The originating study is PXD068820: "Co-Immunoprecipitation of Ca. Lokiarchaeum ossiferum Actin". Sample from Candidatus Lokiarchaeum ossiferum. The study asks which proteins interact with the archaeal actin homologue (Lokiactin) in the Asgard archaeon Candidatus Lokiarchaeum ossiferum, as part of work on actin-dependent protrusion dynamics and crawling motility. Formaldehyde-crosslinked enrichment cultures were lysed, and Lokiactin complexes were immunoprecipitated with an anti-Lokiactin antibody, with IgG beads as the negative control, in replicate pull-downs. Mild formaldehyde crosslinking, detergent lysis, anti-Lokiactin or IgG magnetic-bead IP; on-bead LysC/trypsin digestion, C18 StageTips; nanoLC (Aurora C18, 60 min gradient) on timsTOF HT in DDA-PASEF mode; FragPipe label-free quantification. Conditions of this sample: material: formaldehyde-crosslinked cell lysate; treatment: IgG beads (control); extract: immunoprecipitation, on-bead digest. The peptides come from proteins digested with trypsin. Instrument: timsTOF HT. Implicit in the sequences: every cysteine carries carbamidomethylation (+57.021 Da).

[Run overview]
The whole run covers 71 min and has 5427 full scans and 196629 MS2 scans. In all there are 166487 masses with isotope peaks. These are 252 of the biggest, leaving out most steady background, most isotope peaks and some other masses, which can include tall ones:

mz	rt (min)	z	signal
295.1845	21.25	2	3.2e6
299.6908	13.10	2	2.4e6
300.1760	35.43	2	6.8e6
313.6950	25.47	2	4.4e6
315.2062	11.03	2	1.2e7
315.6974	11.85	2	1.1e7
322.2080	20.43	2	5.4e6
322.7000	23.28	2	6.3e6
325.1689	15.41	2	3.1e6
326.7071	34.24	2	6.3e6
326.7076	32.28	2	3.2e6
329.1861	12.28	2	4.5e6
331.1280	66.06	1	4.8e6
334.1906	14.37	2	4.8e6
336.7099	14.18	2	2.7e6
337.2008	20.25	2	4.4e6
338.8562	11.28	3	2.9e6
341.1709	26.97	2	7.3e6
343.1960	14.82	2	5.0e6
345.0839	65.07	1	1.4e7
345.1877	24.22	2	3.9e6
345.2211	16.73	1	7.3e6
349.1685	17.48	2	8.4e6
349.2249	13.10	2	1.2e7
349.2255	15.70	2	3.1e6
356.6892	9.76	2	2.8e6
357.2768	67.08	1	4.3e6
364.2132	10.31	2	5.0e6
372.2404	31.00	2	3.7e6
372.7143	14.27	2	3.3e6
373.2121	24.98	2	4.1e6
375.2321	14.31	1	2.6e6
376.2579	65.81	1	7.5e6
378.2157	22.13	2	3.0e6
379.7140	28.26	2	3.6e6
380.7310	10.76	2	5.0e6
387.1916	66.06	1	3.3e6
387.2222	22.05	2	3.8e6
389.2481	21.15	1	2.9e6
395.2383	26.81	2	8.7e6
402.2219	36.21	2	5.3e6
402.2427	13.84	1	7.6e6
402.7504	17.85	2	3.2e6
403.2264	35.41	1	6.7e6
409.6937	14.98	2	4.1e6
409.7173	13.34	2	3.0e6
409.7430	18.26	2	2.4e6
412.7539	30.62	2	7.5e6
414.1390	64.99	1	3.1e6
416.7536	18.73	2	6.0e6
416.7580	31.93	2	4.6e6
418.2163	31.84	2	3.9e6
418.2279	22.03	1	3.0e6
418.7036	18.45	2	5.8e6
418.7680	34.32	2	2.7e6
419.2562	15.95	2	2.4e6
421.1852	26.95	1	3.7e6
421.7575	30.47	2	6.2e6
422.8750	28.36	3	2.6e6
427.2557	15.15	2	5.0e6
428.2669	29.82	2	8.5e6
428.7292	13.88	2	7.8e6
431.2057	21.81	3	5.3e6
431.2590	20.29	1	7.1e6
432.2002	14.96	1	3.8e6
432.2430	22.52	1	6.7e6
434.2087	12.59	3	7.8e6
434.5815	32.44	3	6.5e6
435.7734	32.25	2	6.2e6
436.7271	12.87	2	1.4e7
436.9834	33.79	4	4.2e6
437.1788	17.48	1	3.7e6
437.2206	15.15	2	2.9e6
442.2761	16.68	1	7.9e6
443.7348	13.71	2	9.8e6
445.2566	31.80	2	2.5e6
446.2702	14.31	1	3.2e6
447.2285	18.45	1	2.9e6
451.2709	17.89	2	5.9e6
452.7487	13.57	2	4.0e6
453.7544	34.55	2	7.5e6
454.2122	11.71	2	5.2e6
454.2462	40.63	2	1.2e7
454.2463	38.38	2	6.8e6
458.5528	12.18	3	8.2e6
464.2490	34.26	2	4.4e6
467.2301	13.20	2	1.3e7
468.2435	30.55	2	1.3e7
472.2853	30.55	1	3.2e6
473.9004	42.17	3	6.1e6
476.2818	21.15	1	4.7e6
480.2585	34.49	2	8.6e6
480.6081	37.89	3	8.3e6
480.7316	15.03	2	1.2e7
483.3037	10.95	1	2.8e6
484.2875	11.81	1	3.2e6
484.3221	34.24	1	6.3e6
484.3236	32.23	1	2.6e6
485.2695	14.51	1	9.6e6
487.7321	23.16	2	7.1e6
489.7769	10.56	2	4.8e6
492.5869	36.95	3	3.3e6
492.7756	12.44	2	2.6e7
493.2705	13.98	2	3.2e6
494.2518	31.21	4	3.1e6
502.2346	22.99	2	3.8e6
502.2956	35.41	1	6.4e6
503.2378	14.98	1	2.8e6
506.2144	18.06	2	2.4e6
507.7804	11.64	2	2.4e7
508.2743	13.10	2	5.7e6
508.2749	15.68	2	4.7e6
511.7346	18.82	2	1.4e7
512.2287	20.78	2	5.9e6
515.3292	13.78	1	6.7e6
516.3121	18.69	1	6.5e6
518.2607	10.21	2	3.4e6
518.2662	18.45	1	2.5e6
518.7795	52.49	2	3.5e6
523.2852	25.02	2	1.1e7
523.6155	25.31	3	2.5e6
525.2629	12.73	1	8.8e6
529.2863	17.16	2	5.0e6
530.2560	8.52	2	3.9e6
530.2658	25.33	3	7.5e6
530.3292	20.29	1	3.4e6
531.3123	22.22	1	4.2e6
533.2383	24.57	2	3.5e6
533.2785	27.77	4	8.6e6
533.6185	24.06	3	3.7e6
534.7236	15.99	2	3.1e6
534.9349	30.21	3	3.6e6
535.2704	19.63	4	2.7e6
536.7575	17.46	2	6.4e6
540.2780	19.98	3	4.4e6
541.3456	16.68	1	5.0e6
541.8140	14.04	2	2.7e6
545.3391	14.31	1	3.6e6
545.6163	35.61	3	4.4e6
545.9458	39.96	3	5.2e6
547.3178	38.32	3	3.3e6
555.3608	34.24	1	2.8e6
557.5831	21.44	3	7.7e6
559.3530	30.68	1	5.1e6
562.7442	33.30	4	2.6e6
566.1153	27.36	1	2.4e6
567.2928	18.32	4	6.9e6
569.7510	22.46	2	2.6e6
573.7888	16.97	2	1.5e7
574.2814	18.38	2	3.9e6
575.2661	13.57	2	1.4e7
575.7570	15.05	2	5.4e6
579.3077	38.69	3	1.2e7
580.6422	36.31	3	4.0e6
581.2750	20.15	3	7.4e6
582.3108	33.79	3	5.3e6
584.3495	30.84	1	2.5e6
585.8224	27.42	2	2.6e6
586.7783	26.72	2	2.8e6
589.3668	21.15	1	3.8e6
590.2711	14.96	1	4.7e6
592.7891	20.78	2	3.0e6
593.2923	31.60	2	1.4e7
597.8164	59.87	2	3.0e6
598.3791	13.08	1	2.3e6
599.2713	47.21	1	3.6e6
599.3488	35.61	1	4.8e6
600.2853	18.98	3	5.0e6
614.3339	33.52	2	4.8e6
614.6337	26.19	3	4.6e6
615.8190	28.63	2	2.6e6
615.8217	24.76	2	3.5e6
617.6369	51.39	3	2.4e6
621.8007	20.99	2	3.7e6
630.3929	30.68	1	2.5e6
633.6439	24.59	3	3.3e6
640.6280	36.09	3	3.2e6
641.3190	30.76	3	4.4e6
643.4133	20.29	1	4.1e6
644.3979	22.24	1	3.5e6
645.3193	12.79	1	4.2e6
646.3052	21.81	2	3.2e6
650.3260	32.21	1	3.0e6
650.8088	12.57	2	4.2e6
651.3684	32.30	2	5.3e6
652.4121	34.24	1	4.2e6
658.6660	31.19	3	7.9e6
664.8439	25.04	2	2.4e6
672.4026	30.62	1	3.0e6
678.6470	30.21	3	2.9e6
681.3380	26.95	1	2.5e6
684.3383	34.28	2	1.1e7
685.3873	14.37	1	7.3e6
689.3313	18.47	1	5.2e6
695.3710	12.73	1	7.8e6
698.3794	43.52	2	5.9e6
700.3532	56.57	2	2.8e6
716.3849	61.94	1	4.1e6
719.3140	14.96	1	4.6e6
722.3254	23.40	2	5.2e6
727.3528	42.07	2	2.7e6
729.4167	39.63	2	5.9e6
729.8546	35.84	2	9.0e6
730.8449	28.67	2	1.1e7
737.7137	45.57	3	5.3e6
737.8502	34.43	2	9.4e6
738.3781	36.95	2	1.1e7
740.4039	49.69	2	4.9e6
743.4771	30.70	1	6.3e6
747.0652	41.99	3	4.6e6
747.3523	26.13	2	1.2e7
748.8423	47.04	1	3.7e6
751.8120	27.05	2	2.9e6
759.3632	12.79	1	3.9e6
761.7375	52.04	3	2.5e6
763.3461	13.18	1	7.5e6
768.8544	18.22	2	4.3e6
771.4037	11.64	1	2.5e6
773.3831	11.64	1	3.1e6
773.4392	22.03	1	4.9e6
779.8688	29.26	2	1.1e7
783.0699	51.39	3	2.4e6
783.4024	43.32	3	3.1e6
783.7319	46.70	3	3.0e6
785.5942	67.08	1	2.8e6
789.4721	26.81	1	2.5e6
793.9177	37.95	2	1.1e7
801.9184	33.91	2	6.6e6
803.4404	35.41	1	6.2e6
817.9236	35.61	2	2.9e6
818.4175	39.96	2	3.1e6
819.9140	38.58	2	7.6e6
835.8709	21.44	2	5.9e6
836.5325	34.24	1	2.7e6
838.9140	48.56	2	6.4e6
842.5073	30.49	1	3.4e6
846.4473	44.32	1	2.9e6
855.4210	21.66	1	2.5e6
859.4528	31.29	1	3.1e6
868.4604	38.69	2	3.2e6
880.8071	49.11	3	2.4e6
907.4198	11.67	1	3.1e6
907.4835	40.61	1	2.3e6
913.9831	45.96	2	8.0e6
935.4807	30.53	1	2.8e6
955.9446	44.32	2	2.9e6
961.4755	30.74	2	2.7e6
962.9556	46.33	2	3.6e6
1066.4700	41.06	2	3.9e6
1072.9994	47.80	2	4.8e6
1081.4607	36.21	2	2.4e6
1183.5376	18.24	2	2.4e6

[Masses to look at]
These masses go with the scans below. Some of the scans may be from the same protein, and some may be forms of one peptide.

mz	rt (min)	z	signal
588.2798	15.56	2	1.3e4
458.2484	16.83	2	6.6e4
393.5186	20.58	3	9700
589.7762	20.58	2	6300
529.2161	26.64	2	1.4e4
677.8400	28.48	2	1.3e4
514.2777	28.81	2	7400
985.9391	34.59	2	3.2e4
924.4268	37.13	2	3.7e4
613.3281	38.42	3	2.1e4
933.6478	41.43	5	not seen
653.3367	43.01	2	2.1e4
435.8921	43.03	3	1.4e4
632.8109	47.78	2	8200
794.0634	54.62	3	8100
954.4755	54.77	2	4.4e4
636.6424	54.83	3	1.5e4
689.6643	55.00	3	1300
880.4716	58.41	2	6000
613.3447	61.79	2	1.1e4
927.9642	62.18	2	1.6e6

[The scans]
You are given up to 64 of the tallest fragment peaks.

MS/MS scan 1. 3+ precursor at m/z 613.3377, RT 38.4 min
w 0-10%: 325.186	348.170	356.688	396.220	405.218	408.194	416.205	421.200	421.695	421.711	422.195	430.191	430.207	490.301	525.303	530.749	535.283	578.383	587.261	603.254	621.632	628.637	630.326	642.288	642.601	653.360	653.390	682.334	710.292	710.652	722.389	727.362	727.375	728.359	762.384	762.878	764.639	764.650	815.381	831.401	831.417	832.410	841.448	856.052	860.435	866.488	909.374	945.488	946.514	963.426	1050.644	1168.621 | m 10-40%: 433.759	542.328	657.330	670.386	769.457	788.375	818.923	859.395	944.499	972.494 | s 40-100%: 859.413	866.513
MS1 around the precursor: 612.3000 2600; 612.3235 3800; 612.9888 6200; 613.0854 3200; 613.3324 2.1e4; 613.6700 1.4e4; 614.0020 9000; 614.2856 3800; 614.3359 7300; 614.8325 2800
Identified fragments: {"y5+": 542.33, "y6+": 670.39, "y7+": 769.46, "y8+": 866.51, "y8++": 433.76, "y9++": 490.30, "y10+": 1050.64, "b6+": 657.33, "b7+": 788.38, "b8+": 859.41, "b8++": 430.21, "b9+": 972.49, "b10++": 535.28, "b11+": 1168.62, "y5-NH3+": 525.30, "y6-NH3+": 653.36, "b8-H2O++": 421.20, "b8-NH3++": 421.70, "a8+": 831.42, "a9+": 944.50, "int(PVQ)": 325.19, "b8-NH3++ 13C": 422.20}
Leading candidate: TIRDNGMAIPVQPAINK
Certainty: 90%
Alternatives: none found
From: H(2):CoB-CoM heterodisulfide,ferredoxin reductase subunit C (NEF87_001641, A0ABY6HPB4)

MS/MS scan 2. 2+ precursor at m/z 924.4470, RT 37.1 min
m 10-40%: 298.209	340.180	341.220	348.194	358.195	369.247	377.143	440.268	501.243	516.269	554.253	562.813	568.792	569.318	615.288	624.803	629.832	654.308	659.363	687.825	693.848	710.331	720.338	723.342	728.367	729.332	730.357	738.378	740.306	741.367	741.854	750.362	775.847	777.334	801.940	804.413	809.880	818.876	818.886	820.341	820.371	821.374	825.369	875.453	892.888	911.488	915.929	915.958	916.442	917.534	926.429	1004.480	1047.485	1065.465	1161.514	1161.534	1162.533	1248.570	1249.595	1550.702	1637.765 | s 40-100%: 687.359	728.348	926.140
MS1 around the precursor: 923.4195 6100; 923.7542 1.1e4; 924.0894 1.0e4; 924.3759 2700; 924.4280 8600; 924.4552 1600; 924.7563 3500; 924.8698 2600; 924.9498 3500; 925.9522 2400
Identified fragments: {"y4+": 554.25, "y6+": 820.37, "y9+": 1161.53, "y10+": 1248.57, "y13+": 1550.70, "y13++": 775.85, "y14++": 825.37, "b3+": 298.21, "b4+": 369.25, "b7+": 687.36, "precursor-NH3++": 915.93}
Leading candidate: VVVAACSPLMHEDTYR
Certainty: 90%
Alternatives: none found
From: CoB--CoM heterodisulfide reductase iron-sulfur subunit A (NEF87_002030, A0ABY6HQG4)

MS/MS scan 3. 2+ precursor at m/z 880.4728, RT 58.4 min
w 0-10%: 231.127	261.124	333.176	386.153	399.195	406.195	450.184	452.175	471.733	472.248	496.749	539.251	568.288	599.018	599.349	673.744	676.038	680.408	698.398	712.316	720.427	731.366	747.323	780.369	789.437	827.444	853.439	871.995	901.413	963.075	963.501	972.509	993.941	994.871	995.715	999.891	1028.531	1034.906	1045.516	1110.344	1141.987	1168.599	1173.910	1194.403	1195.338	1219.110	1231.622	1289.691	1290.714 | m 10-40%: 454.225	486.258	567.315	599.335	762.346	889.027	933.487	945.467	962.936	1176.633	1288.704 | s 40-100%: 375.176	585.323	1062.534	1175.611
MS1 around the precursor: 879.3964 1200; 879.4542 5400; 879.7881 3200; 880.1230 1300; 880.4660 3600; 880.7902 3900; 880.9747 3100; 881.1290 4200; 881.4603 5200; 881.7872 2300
Identified fragments: {"y3+": 333.18, "y7+": 789.44, "y9+": 933.49, "y10+": 1062.53, "y11+": 1175.61, "y12+": 1288.70, "b5+": 472.25, "b6+": 585.32, "b7+": 698.40, "b8+": 827.44, "y10-NH3+": 1045.52, "b5-H2O+": 454.23, "b6-H2O+": 567.32, "b7-H2O+": 680.41}
Leading candidate: VDGSLILEGSETLLGEK
Certainty: 90%
Alternatives: none found
From: CoB--CoM heterodisulfide reductase iron-sulfur subunit A (NEF87_002030, A0ABY6HQG4)

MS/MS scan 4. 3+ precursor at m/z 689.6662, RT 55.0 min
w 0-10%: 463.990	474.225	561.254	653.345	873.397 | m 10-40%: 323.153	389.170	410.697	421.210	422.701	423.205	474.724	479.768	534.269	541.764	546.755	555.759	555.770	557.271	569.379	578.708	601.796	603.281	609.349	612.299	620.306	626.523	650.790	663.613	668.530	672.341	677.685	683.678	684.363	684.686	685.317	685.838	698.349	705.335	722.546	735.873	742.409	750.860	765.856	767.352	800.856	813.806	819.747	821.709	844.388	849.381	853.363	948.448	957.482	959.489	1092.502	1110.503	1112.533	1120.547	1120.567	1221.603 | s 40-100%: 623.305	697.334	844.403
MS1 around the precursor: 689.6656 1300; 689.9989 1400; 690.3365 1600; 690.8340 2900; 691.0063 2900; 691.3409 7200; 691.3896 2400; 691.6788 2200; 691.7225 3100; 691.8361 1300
Identified fragments: {"y4+": 534.27, "y5+": 697.33, "y6+": 844.40, "y6++": 422.70, "y7+": 957.48, "y8+": 1120.55, "b3+": 421.21, "b8++": 474.23, "b9+": 1110.50, "b9++": 555.76, "b10++": 612.30, "b11++": 685.84, "b12++": 767.35, "y9-NH3++": 601.80, "b9-H2O+": 1092.50, "b9-H2O++": 546.76}
Leading candidate: EKYPDSQVYIFYMDIR
Certainty: 90%
Alternatives: none found
From: CoB--CoM heterodisulfide reductase iron-sulfur subunit A (NEF87_002030, A0ABY6HQG4)

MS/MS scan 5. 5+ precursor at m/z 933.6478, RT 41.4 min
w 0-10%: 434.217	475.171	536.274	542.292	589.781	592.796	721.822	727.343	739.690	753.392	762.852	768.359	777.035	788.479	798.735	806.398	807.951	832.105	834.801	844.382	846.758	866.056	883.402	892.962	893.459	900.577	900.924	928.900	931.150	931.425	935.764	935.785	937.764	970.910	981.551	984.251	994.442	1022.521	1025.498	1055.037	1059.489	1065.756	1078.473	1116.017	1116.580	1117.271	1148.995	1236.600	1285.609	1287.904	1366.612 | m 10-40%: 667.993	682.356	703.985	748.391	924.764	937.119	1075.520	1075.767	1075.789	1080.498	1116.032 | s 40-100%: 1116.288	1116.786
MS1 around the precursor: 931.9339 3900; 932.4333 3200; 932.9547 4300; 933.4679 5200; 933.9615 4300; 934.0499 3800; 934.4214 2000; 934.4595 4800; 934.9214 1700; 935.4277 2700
Identified fragments: -
Leading candidate: unknown

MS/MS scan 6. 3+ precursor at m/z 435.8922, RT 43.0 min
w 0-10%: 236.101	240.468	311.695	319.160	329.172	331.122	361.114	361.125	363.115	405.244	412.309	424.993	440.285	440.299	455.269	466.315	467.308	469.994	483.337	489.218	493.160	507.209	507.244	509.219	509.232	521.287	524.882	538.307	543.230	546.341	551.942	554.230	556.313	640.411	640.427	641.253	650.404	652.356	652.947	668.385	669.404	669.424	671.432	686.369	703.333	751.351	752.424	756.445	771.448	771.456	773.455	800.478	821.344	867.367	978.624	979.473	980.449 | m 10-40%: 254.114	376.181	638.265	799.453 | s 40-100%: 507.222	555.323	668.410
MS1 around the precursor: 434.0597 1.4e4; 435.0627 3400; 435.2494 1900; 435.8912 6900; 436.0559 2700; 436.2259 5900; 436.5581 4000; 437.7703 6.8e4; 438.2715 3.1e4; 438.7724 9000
Identified fragments: {"y3+": 319.16, "y4+": 376.18, "y5+": 507.22, "y5++": 254.11, "y6+": 638.27, "y7+": 751.35, "y9+": 979.47, "b4+": 440.30, "b5+": 555.32, "b6+": 668.41, "b7+": 799.45, "y5-H2O+": 489.22, "b5-NH3+": 538.31, "b6-H2O+": 650.40, "a6+": 640.41, "a7+": 771.46}
Leading candidate: RAVLDLMMGGDK
Certainty: 99%
Alternatives: none found
From: H(2):CoB-CoM heterodisulfide,ferredoxin reductase subunit C (NEF87_001641, A0ABY6HPB4)

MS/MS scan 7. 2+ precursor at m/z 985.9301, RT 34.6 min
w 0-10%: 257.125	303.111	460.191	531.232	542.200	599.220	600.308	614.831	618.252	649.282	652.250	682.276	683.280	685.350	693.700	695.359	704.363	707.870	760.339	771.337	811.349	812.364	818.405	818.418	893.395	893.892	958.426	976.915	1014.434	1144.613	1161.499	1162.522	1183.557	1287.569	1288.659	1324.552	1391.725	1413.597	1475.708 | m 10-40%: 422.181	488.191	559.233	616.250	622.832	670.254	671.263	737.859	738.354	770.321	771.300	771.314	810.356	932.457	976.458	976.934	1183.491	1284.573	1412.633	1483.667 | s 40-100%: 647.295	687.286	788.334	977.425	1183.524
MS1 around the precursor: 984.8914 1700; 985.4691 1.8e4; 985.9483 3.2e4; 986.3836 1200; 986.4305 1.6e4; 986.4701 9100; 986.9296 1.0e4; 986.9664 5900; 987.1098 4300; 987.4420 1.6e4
Identified fragments: {"y3+": 422.18, "y5+": 647.30, "y6+": 810.36, "y9+": 1183.52, "y10+": 1284.57, "y12+": 1412.63, "y13+": 1483.67, "y16++": 893.40, "b3+": 257.13, "b5+": 488.19, "b6+": 559.23, "b7+": 616.25, "b8+": 687.29, "b9+": 788.33, "b11+": 1014.43, "b12+": 1161.50, "b13+": 1324.55, "b6-NH3+": 542.20, "b7-NH3+": 599.22, "b8-NH3+": 670.25, "b9-H2O+": 770.32, "b9-NH3+": 771.31, "a6+": 531.23, "a9+": 760.34, "precursor-H2O++": 976.92, "precursor-NH3++": 977.43, "int(AAC)": 303.11, "y16++ 13C": 893.89}
Leading candidate: NAACAAGATPEFYPQSCR
Certainty: 99%
Alternatives: none found
From: H(2):CoB-CoM heterodisulfide,ferredoxin reductase subunit C (NEF87_001641, A0ABY6HPB4)

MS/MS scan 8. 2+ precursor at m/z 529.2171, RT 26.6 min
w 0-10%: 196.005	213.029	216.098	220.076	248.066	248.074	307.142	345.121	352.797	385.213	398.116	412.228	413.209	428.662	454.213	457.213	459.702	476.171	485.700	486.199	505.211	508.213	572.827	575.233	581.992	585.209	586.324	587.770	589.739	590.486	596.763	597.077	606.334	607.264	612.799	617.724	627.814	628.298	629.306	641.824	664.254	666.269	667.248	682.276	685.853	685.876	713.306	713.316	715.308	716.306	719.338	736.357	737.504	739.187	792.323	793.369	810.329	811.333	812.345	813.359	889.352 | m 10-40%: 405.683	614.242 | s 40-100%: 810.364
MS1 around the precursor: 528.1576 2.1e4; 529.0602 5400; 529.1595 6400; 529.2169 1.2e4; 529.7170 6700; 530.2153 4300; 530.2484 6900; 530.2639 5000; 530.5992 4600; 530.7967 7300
Identified fragments: {"y2+": 307.14, "y3+": 454.21, "y4+": 614.24, "y5+": 713.31, "y6+": 810.36, "y6++": 405.68, "y7++": 485.70, "b2+": 248.07, "b3+": 345.12, "a2+": 220.08, "int(PVCFC)": 664.25}
Leading candidate: SCPVCFCK
Certainty: 99%
Alternatives: none found
From: Formate dehydrogenase subunit beta (NEF87_000179, A0ABY6HMU2)

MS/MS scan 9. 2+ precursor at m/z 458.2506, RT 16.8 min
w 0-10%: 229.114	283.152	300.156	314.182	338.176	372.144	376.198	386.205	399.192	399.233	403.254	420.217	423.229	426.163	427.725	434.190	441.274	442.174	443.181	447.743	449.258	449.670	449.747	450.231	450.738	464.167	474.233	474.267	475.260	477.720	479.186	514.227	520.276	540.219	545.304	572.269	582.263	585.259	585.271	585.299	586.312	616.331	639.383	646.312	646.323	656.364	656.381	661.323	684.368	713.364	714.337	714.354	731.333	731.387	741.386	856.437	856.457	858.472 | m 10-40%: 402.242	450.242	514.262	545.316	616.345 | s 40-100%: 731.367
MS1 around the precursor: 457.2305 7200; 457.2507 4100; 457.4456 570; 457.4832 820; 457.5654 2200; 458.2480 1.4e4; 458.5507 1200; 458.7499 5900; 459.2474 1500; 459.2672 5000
Identified fragments: -
Leading candidate: no confident match

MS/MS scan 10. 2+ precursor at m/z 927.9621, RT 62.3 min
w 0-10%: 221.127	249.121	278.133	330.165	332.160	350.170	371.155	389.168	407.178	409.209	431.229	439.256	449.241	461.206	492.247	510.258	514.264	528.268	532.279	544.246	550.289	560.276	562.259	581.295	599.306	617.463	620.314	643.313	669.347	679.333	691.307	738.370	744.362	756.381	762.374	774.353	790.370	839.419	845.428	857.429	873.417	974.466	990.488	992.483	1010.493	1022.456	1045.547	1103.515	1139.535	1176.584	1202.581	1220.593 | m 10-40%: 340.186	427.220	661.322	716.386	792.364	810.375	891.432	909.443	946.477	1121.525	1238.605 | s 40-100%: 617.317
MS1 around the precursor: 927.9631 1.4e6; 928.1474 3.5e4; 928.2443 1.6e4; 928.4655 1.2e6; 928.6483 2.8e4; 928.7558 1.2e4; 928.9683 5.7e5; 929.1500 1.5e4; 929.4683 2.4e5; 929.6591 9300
Identified fragments: -
Leading candidate: none found

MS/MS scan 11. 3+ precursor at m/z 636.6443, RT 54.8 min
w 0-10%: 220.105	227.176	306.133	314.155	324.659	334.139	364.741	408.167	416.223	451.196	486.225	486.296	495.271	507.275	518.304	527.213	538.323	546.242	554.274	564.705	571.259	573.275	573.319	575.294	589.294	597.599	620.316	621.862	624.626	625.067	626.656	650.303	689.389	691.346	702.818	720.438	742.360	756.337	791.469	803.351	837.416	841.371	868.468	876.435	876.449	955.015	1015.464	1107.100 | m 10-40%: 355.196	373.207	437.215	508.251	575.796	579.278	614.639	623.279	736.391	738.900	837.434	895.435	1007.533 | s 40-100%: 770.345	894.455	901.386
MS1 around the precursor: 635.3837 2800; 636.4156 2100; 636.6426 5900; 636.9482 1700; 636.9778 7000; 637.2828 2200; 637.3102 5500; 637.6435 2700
Identified fragments: {"y3+": 373.21, "y4+": 486.30, "y5+": 573.32, "y6+": 736.39, "y7+": 837.43, "y8+": 894.46, "y9+": 1007.53, "b4+": 437.22, "b5+": 508.25, "b6+": 623.28, "b7+": 770.35, "b8+": 901.39, "b8++": 451.20, "y3-H2O+": 355.20, "y8-H2O+": 876.45, "y9-H2O++": 495.27, "b13-H2O++": 702.82, "int(ADF)": 334.14}
Leading candidate: DHALADFMIGTYSLPEK
Certainty: 99%
Alternatives: none found
From: Formate dehydrogenase subunit beta (NEF87_000179, A0ABY6HMU2)

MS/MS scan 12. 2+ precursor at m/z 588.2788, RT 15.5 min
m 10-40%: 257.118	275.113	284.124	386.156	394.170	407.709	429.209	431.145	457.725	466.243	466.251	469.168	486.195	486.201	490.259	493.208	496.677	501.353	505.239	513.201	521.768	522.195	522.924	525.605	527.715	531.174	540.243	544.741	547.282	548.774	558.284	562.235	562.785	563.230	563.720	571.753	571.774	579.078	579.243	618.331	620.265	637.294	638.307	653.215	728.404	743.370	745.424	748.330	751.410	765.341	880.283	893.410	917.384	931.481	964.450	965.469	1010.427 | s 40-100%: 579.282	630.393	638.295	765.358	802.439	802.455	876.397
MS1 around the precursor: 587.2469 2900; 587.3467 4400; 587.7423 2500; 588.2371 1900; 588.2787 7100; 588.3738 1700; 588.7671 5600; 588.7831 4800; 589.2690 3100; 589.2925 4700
Identified fragments: {"y4+": 501.35, "y5+": 630.39, "y6+": 745.42, "y7+": 802.44, "y8+": 931.48, "y8++": 466.24, "b4+": 431.15, "y6-NH3+": 728.40, "y8-NH3++": 457.73, "y9-H2O++": 521.77, "precursor-H2O++": 579.28}
Leading candidate: DEEGDEVVRK
Certainty: 99%
Alternatives: none found
From: Serine--tRNA ligase (NEF87_002830, A0ABY6HSQ2)

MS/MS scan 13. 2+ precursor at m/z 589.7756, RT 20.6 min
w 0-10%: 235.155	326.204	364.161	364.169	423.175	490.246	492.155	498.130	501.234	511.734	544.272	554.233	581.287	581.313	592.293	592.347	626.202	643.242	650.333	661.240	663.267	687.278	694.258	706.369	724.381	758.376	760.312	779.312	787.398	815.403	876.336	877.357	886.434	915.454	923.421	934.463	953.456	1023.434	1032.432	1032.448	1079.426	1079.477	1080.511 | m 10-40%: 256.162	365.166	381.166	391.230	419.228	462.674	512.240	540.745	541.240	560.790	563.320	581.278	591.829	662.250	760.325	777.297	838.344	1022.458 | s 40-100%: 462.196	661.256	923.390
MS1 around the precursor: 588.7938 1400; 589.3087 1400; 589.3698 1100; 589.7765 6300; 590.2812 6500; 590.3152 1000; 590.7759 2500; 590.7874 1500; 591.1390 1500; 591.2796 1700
Identified fragments: {"y3+": 364.16, "y5+": 661.26, "y6+": 760.33, "y7+": 923.39, "y7++": 462.20, "y8+": 1022.46, "y8++": 511.73, "y9+": 1079.48, "b3+": 256.16, "b4+": 419.23, "b9+": 1032.43}
Leading candidate: VGVYVCHCGK
Certainty: 99%
Alternatives: none found
From: CoB--CoM heterodisulfide reductase iron-sulfur subunit A (NEF87_002030, A0ABY6HQG4)

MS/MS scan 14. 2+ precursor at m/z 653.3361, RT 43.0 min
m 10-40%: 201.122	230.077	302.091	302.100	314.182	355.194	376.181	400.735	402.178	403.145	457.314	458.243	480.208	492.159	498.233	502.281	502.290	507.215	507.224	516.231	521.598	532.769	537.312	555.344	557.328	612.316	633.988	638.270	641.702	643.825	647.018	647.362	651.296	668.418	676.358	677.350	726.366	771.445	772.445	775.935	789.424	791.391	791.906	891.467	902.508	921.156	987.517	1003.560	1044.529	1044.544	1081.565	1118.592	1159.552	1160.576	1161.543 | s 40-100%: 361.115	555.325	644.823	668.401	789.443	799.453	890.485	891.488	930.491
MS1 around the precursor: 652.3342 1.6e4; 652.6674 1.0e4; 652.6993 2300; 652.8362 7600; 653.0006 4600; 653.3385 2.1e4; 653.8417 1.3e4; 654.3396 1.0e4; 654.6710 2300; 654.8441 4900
The same neutral mass as scan 6, at another charge and at about the same time. Shared peaks include scan 6's b5+, b6+, b7+, y4+, y5+ and y6+.
Identified fragments: {"y4+": 376.18, "y5+": 507.22, "y6+": 638.27, "b5+": 555.33, "b6+": 668.40, "b7+": 799.45, "b8+": 930.49, "b9+": 987.52, "b10+": 1044.53, "b11+": 1159.55, "b5-H2O+": 537.31, "precursor-NH3++": 644.82, "int(GGD)": 230.08, "int(MGGD)": 361.12}
Leading candidate: RAVLDLMMGGDK
Certainty: 99%
Alternatives: none found
From: H(2):CoB-CoM heterodisulfide,ferredoxin reductase subunit C (NEF87_001641, A0ABY6HPB4)

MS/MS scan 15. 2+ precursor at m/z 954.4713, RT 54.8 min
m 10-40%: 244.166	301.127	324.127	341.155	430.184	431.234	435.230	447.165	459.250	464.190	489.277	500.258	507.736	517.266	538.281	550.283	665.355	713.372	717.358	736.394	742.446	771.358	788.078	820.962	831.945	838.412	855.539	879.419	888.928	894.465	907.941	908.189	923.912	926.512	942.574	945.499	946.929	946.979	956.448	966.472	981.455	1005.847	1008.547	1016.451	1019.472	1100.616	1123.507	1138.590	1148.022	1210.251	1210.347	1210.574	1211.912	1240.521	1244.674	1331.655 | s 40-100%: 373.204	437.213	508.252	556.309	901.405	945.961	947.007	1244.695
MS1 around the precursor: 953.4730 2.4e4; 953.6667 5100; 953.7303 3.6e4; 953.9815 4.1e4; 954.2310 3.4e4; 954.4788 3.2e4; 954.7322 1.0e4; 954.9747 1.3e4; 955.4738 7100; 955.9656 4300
Same neutral mass as scan 11, at another charge and at about the same time. Shared peaks include scan 11's b4+, b5+, b8+, y3+, y6+ and y8+.
Identified fragments: {"y3+": 373.20, "y6+": 736.39, "y8+": 894.47, "y10+": 1138.59, "b3+": 324.13, "b4+": 437.21, "b5+": 508.25, "b8+": 901.41, "b9++": 507.74, "precursor-NH3++": 945.96}
Leading candidate: DHALADFMIGTYSLPEK
Certainty: 95%
Alternatives: none found
From: Formate dehydrogenase subunit beta (NEF87_000179, A0ABY6HMU2)

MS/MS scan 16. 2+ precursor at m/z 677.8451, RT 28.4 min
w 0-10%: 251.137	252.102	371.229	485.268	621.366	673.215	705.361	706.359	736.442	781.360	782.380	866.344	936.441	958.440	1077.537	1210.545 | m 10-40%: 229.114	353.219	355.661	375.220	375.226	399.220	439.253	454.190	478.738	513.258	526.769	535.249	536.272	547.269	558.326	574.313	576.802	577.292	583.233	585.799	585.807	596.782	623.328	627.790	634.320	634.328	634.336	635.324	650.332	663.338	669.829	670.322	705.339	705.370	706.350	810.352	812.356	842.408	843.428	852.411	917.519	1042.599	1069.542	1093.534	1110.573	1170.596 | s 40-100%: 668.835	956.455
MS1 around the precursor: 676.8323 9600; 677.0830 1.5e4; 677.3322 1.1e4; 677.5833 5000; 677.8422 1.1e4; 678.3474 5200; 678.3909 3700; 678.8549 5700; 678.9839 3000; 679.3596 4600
Identified fragments: {"y3+": 375.23, "y5+": 574.31, "y6+": 705.36, "y7+": 842.41, "y9+": 956.46, "y9++": 478.74, "y10+": 1069.54, "y11+": 1170.60, "y11++": 585.80, "y12++": 634.33, "b4+": 399.22, "b6+": 513.26, "b7+": 650.33, "b8+": 781.36, "b9+": 852.41, "b11+": 1093.53, "b11++": 547.27, "y4-H2O+": 485.27, "y10-NH3++": 526.77, "y11-H2O++": 576.80, "y11-NH3++": 577.29, "a4+": 371.23, "precursor-H2O++": 668.84}
Leading candidate: SPTIGGHMAQLDK
Certainty: 99%
Alternatives: none found
From: CoB--CoM heterodisulfide reductase iron-sulfur subunit A (NEF87_002030, A0ABY6HQG4)

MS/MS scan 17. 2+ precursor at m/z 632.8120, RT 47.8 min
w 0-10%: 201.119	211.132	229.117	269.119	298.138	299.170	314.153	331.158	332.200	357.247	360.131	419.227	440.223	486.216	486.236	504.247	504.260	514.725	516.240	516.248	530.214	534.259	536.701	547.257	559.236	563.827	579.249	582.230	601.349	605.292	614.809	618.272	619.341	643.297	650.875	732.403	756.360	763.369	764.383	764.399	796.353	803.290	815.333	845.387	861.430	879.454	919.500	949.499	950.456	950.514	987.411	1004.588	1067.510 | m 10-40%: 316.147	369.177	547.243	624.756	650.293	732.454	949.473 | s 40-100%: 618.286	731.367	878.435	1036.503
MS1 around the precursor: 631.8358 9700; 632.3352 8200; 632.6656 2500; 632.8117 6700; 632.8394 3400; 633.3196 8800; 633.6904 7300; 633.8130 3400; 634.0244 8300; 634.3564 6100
Identified fragments: {"y4+": 547.24, "y5+": 618.29, "y6+": 731.37, "y7+": 878.44, "y8+": 949.47, "y9+": 1036.50, "b2+": 229.12, "b3+": 316.15, "b5+": 534.26, "y4-NH3+": 530.21, "b3-H2O+": 298.14, "b4-H2O+": 369.18, "b5-H2O+": 516.25, "a2+": 201.12, "int(LAN)": 299.17, "int(LSAF)": 419.23}
Leading candidate: DLSAFLANEER
Certainty: 99%
Alternatives: none found
From: Formate dehydrogenase subunit beta (NEF87_000179, A0ABY6HMU2)

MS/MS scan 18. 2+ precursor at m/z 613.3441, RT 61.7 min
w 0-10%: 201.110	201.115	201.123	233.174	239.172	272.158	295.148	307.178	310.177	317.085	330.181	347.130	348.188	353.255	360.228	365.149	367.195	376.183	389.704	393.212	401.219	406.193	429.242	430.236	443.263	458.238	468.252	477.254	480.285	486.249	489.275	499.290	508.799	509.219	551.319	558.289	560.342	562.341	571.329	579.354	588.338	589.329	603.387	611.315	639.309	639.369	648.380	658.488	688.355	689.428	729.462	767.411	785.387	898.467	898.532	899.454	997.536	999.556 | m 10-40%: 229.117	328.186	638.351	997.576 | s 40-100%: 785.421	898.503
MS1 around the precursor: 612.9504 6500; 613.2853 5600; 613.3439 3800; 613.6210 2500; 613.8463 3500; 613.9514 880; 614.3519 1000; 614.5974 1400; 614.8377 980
Identified fragments: {"y2+": 310.18, "y3+": 367.20, "y4+": 480.29, "y5+": 551.32, "y6+": 638.35, "y7+": 785.42, "y7++": 393.21, "y8+": 898.50, "y9+": 997.58, "y9++": 499.29, "b2+": 229.12, "b3+": 328.19, "b5+": 588.34, "y7-H2O+": 767.41, "a2+": 201.12, "a5+": 560.34, "int(SAL)": 272.16, "int(VLF)": 360.23}
Leading candidate: DLVLFSALGYK
Certainty: 99%
Alternatives: none found
From: H(2):CoB-CoM heterodisulfide,ferredoxin reductase subunit C (NEF87_001641, A0ABY6HPB4)

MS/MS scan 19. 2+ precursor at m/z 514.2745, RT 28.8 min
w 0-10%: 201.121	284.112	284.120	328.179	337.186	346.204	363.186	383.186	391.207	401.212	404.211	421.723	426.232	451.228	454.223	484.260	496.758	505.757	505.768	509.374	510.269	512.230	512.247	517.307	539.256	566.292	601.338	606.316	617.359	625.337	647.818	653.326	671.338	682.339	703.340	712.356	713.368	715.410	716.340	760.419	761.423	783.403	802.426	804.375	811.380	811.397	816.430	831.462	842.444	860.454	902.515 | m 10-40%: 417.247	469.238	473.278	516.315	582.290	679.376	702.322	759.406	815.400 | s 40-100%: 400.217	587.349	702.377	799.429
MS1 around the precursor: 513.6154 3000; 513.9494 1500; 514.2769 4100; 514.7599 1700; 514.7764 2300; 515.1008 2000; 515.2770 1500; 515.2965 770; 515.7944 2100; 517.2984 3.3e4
Identified fragments: {"y3+": 346.20, "y4+": 417.25, "y5+": 516.32, "y6+": 587.35, "y7+": 702.38, "y8+": 799.43, "y8++": 400.22, "b5+": 512.23, "b7+": 682.34, "y8-H2O++": 391.21, "a2+": 201.12, "precursor-NH3++": 505.76, "int(PDAVAQ)": 582.29}
Leading candidate: DIPDAVAQAK
Certainty: 99%
Alternatives: none found
From: CoB--CoM heterodisulfide reductase iron-sulfur subunit A (NEF87_002030, A0ABY6HQG4)

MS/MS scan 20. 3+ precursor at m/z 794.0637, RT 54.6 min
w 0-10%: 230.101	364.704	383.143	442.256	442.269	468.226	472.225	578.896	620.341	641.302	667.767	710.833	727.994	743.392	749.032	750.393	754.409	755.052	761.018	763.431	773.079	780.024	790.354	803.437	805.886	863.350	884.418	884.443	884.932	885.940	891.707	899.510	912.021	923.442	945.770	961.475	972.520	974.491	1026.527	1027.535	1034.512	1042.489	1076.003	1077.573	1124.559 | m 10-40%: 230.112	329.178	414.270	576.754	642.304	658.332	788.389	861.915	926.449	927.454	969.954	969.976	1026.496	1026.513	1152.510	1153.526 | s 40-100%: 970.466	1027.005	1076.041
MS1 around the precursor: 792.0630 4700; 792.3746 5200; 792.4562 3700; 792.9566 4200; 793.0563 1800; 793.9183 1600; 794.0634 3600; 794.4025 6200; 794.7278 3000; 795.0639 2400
Identified fragments: {"y11+": 1152.51, "y11++": 576.75, "y16++": 861.92, "y17++": 926.45, "y18++": 969.95, "y19++": 1026.51, "y20++": 1076.04, "b2+": 230.11, "b3+": 329.18, "b4+": 442.27, "b6+": 658.33, "b21++": 1124.56, "b6-NH3+": 641.30, "b7-NH3+": 754.41, "b9-NH3+": 970.47, "a4+": 414.27, "precursor-NH3+++": 788.39}
Leading candidate: TQVLSELESLKPWEVHGEGGAN
Certainty: 90%
Alternatives: none found
From: CoB--CoM heterodisulfide reductase iron-sulfur subunit A (NEF87_002030, A0ABY6HQG4)

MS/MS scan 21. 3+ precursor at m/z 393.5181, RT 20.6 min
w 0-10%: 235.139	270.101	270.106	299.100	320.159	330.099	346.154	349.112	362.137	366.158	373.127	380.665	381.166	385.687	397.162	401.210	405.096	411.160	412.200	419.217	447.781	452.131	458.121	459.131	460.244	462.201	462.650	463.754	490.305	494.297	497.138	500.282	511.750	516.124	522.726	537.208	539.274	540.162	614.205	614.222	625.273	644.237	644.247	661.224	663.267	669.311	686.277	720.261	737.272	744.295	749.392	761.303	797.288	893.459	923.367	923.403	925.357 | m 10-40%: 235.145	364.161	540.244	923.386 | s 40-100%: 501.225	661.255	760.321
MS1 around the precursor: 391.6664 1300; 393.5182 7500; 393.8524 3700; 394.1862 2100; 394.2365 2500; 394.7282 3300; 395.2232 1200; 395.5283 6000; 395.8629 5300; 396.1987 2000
Same neutral mass as scan 13, at another charge and at about the same time. Shared peaks include that scan's y3+, y5+, y6+, y7+ and y7++.
Identified fragments: {"y3+": 364.16, "y4+": 501.23, "y5+": 661.26, "y6+": 760.32, "y6++": 380.67, "y7+": 923.39, "y7++": 462.20, "y9++": 540.24, "y3-H2O+": 346.15, "y5-NH3+": 644.24, "b5-H2O+": 500.28, "int(GVY)": 320.16, "int(VCH)": 397.16}
Leading candidate: VGVYVCHCGK
Certainty: 99%
Alternatives: none found
From: CoB--CoM heterodisulfide reductase iron-sulfur subunit A (NEF87_002030, A0ABY6HQG4)

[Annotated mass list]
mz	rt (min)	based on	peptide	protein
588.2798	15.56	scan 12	DEEGDEVVRK	Serine--tRNA ligase (A0ABY6HSQ2)
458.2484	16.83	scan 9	unlabelled	-
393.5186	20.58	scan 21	VGVYVCHCGK	CoB--CoM heterodisulfide reductase iron-sulfur subunit A (A0ABY6HQG4)
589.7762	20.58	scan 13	VGVYVCHCGK	CoB--CoM heterodisulfide reductase iron-sulfur subunit A (A0ABY6HQG4)
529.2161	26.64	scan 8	SCPVCFCK	Formate dehydrogenase subunit beta (A0ABY6HMU2)
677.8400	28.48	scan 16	SPTIGGHMAQLDK	CoB--CoM heterodisulfide reductase iron-sulfur subunit A (A0ABY6HQG4)
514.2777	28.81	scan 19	DIPDAVAQAK	CoB--CoM heterodisulfide reductase iron-sulfur subunit A (A0ABY6HQG4)
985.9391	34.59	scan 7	NAACAAGATPEFYPQSCR	H(2):CoB-CoM heterodisulfide,ferredoxin reductase subunit C (A0ABY6HPB4)
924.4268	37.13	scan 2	VVVAACSPLMHEDTYR	CoB--CoM heterodisulfide reductase iron-sulfur subunit A (A0ABY6HQG4)
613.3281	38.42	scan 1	TIRDNGMAIPVQPAINK	H(2):CoB-CoM heterodisulfide,ferredoxin reductase subunit C (A0ABY6HPB4)
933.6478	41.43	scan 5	unlabelled	-
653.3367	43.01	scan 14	RAVLDLMMGGDK	H(2):CoB-CoM heterodisulfide,ferredoxin reductase subunit C (A0ABY6HPB4)
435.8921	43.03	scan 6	RAVLDLMMGGDK	H(2):CoB-CoM heterodisulfide,ferredoxin reductase subunit C (A0ABY6HPB4)
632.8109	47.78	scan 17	DLSAFLANEER	Formate dehydrogenase subunit beta (A0ABY6HMU2)
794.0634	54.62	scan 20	TQVLSELESLKPWEVHGEGGAN	CoB--CoM heterodisulfide reductase iron-sulfur subunit A (A0ABY6HQG4)
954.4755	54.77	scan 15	DHALADFMIGTYSLPEK	Formate dehydrogenase subunit beta (A0ABY6HMU2)
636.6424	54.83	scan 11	DHALADFMIGTYSLPEK	Formate dehydrogenase subunit beta (A0ABY6HMU2)
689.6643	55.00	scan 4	EKYPDSQVYIFYMDIR	CoB--CoM heterodisulfide reductase iron-sulfur subunit A (A0ABY6HQG4)
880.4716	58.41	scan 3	VDGSLILEGSETLLGEK	CoB--CoM heterodisulfide reductase iron-sulfur subunit A (A0ABY6HQG4)
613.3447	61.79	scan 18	DLVLFSALGYK	H(2):CoB-CoM heterodisulfide,ferredoxin reductase subunit C (A0ABY6HPB4)
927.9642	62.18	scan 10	unlabelled	-

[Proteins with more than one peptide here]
- Scans 1, 6, 7, 14 and 18: 4 peptides of H(2):CoB-CoM heterodisulfide,ferredoxin reductase subunit C (NEF87_001641, A0ABY6HPB4). These scans cover residues 10-21, 49-59 and 101-135 of its 174 residues.
- Scans 2, 3, 4, 13, 16, 19, 20 and 21: 7 peptides of CoB--CoM heterodisulfide reductase iron-sulfur subunit A (NEF87_002030, A0ABY6HQG4). These scans cover residues 9-18, 69-84, 177-189, 419-434, 467-483, 548-557 and 640-661 of its 661 residues.
- Scans 8, 11, 15 and 17: 3 peptides of Formate dehydrogenase subunit beta (NEF87_000179, A0ABY6HMU2). These scans cover residues 180-196, 249-259 and 275-282 of its 360 residues.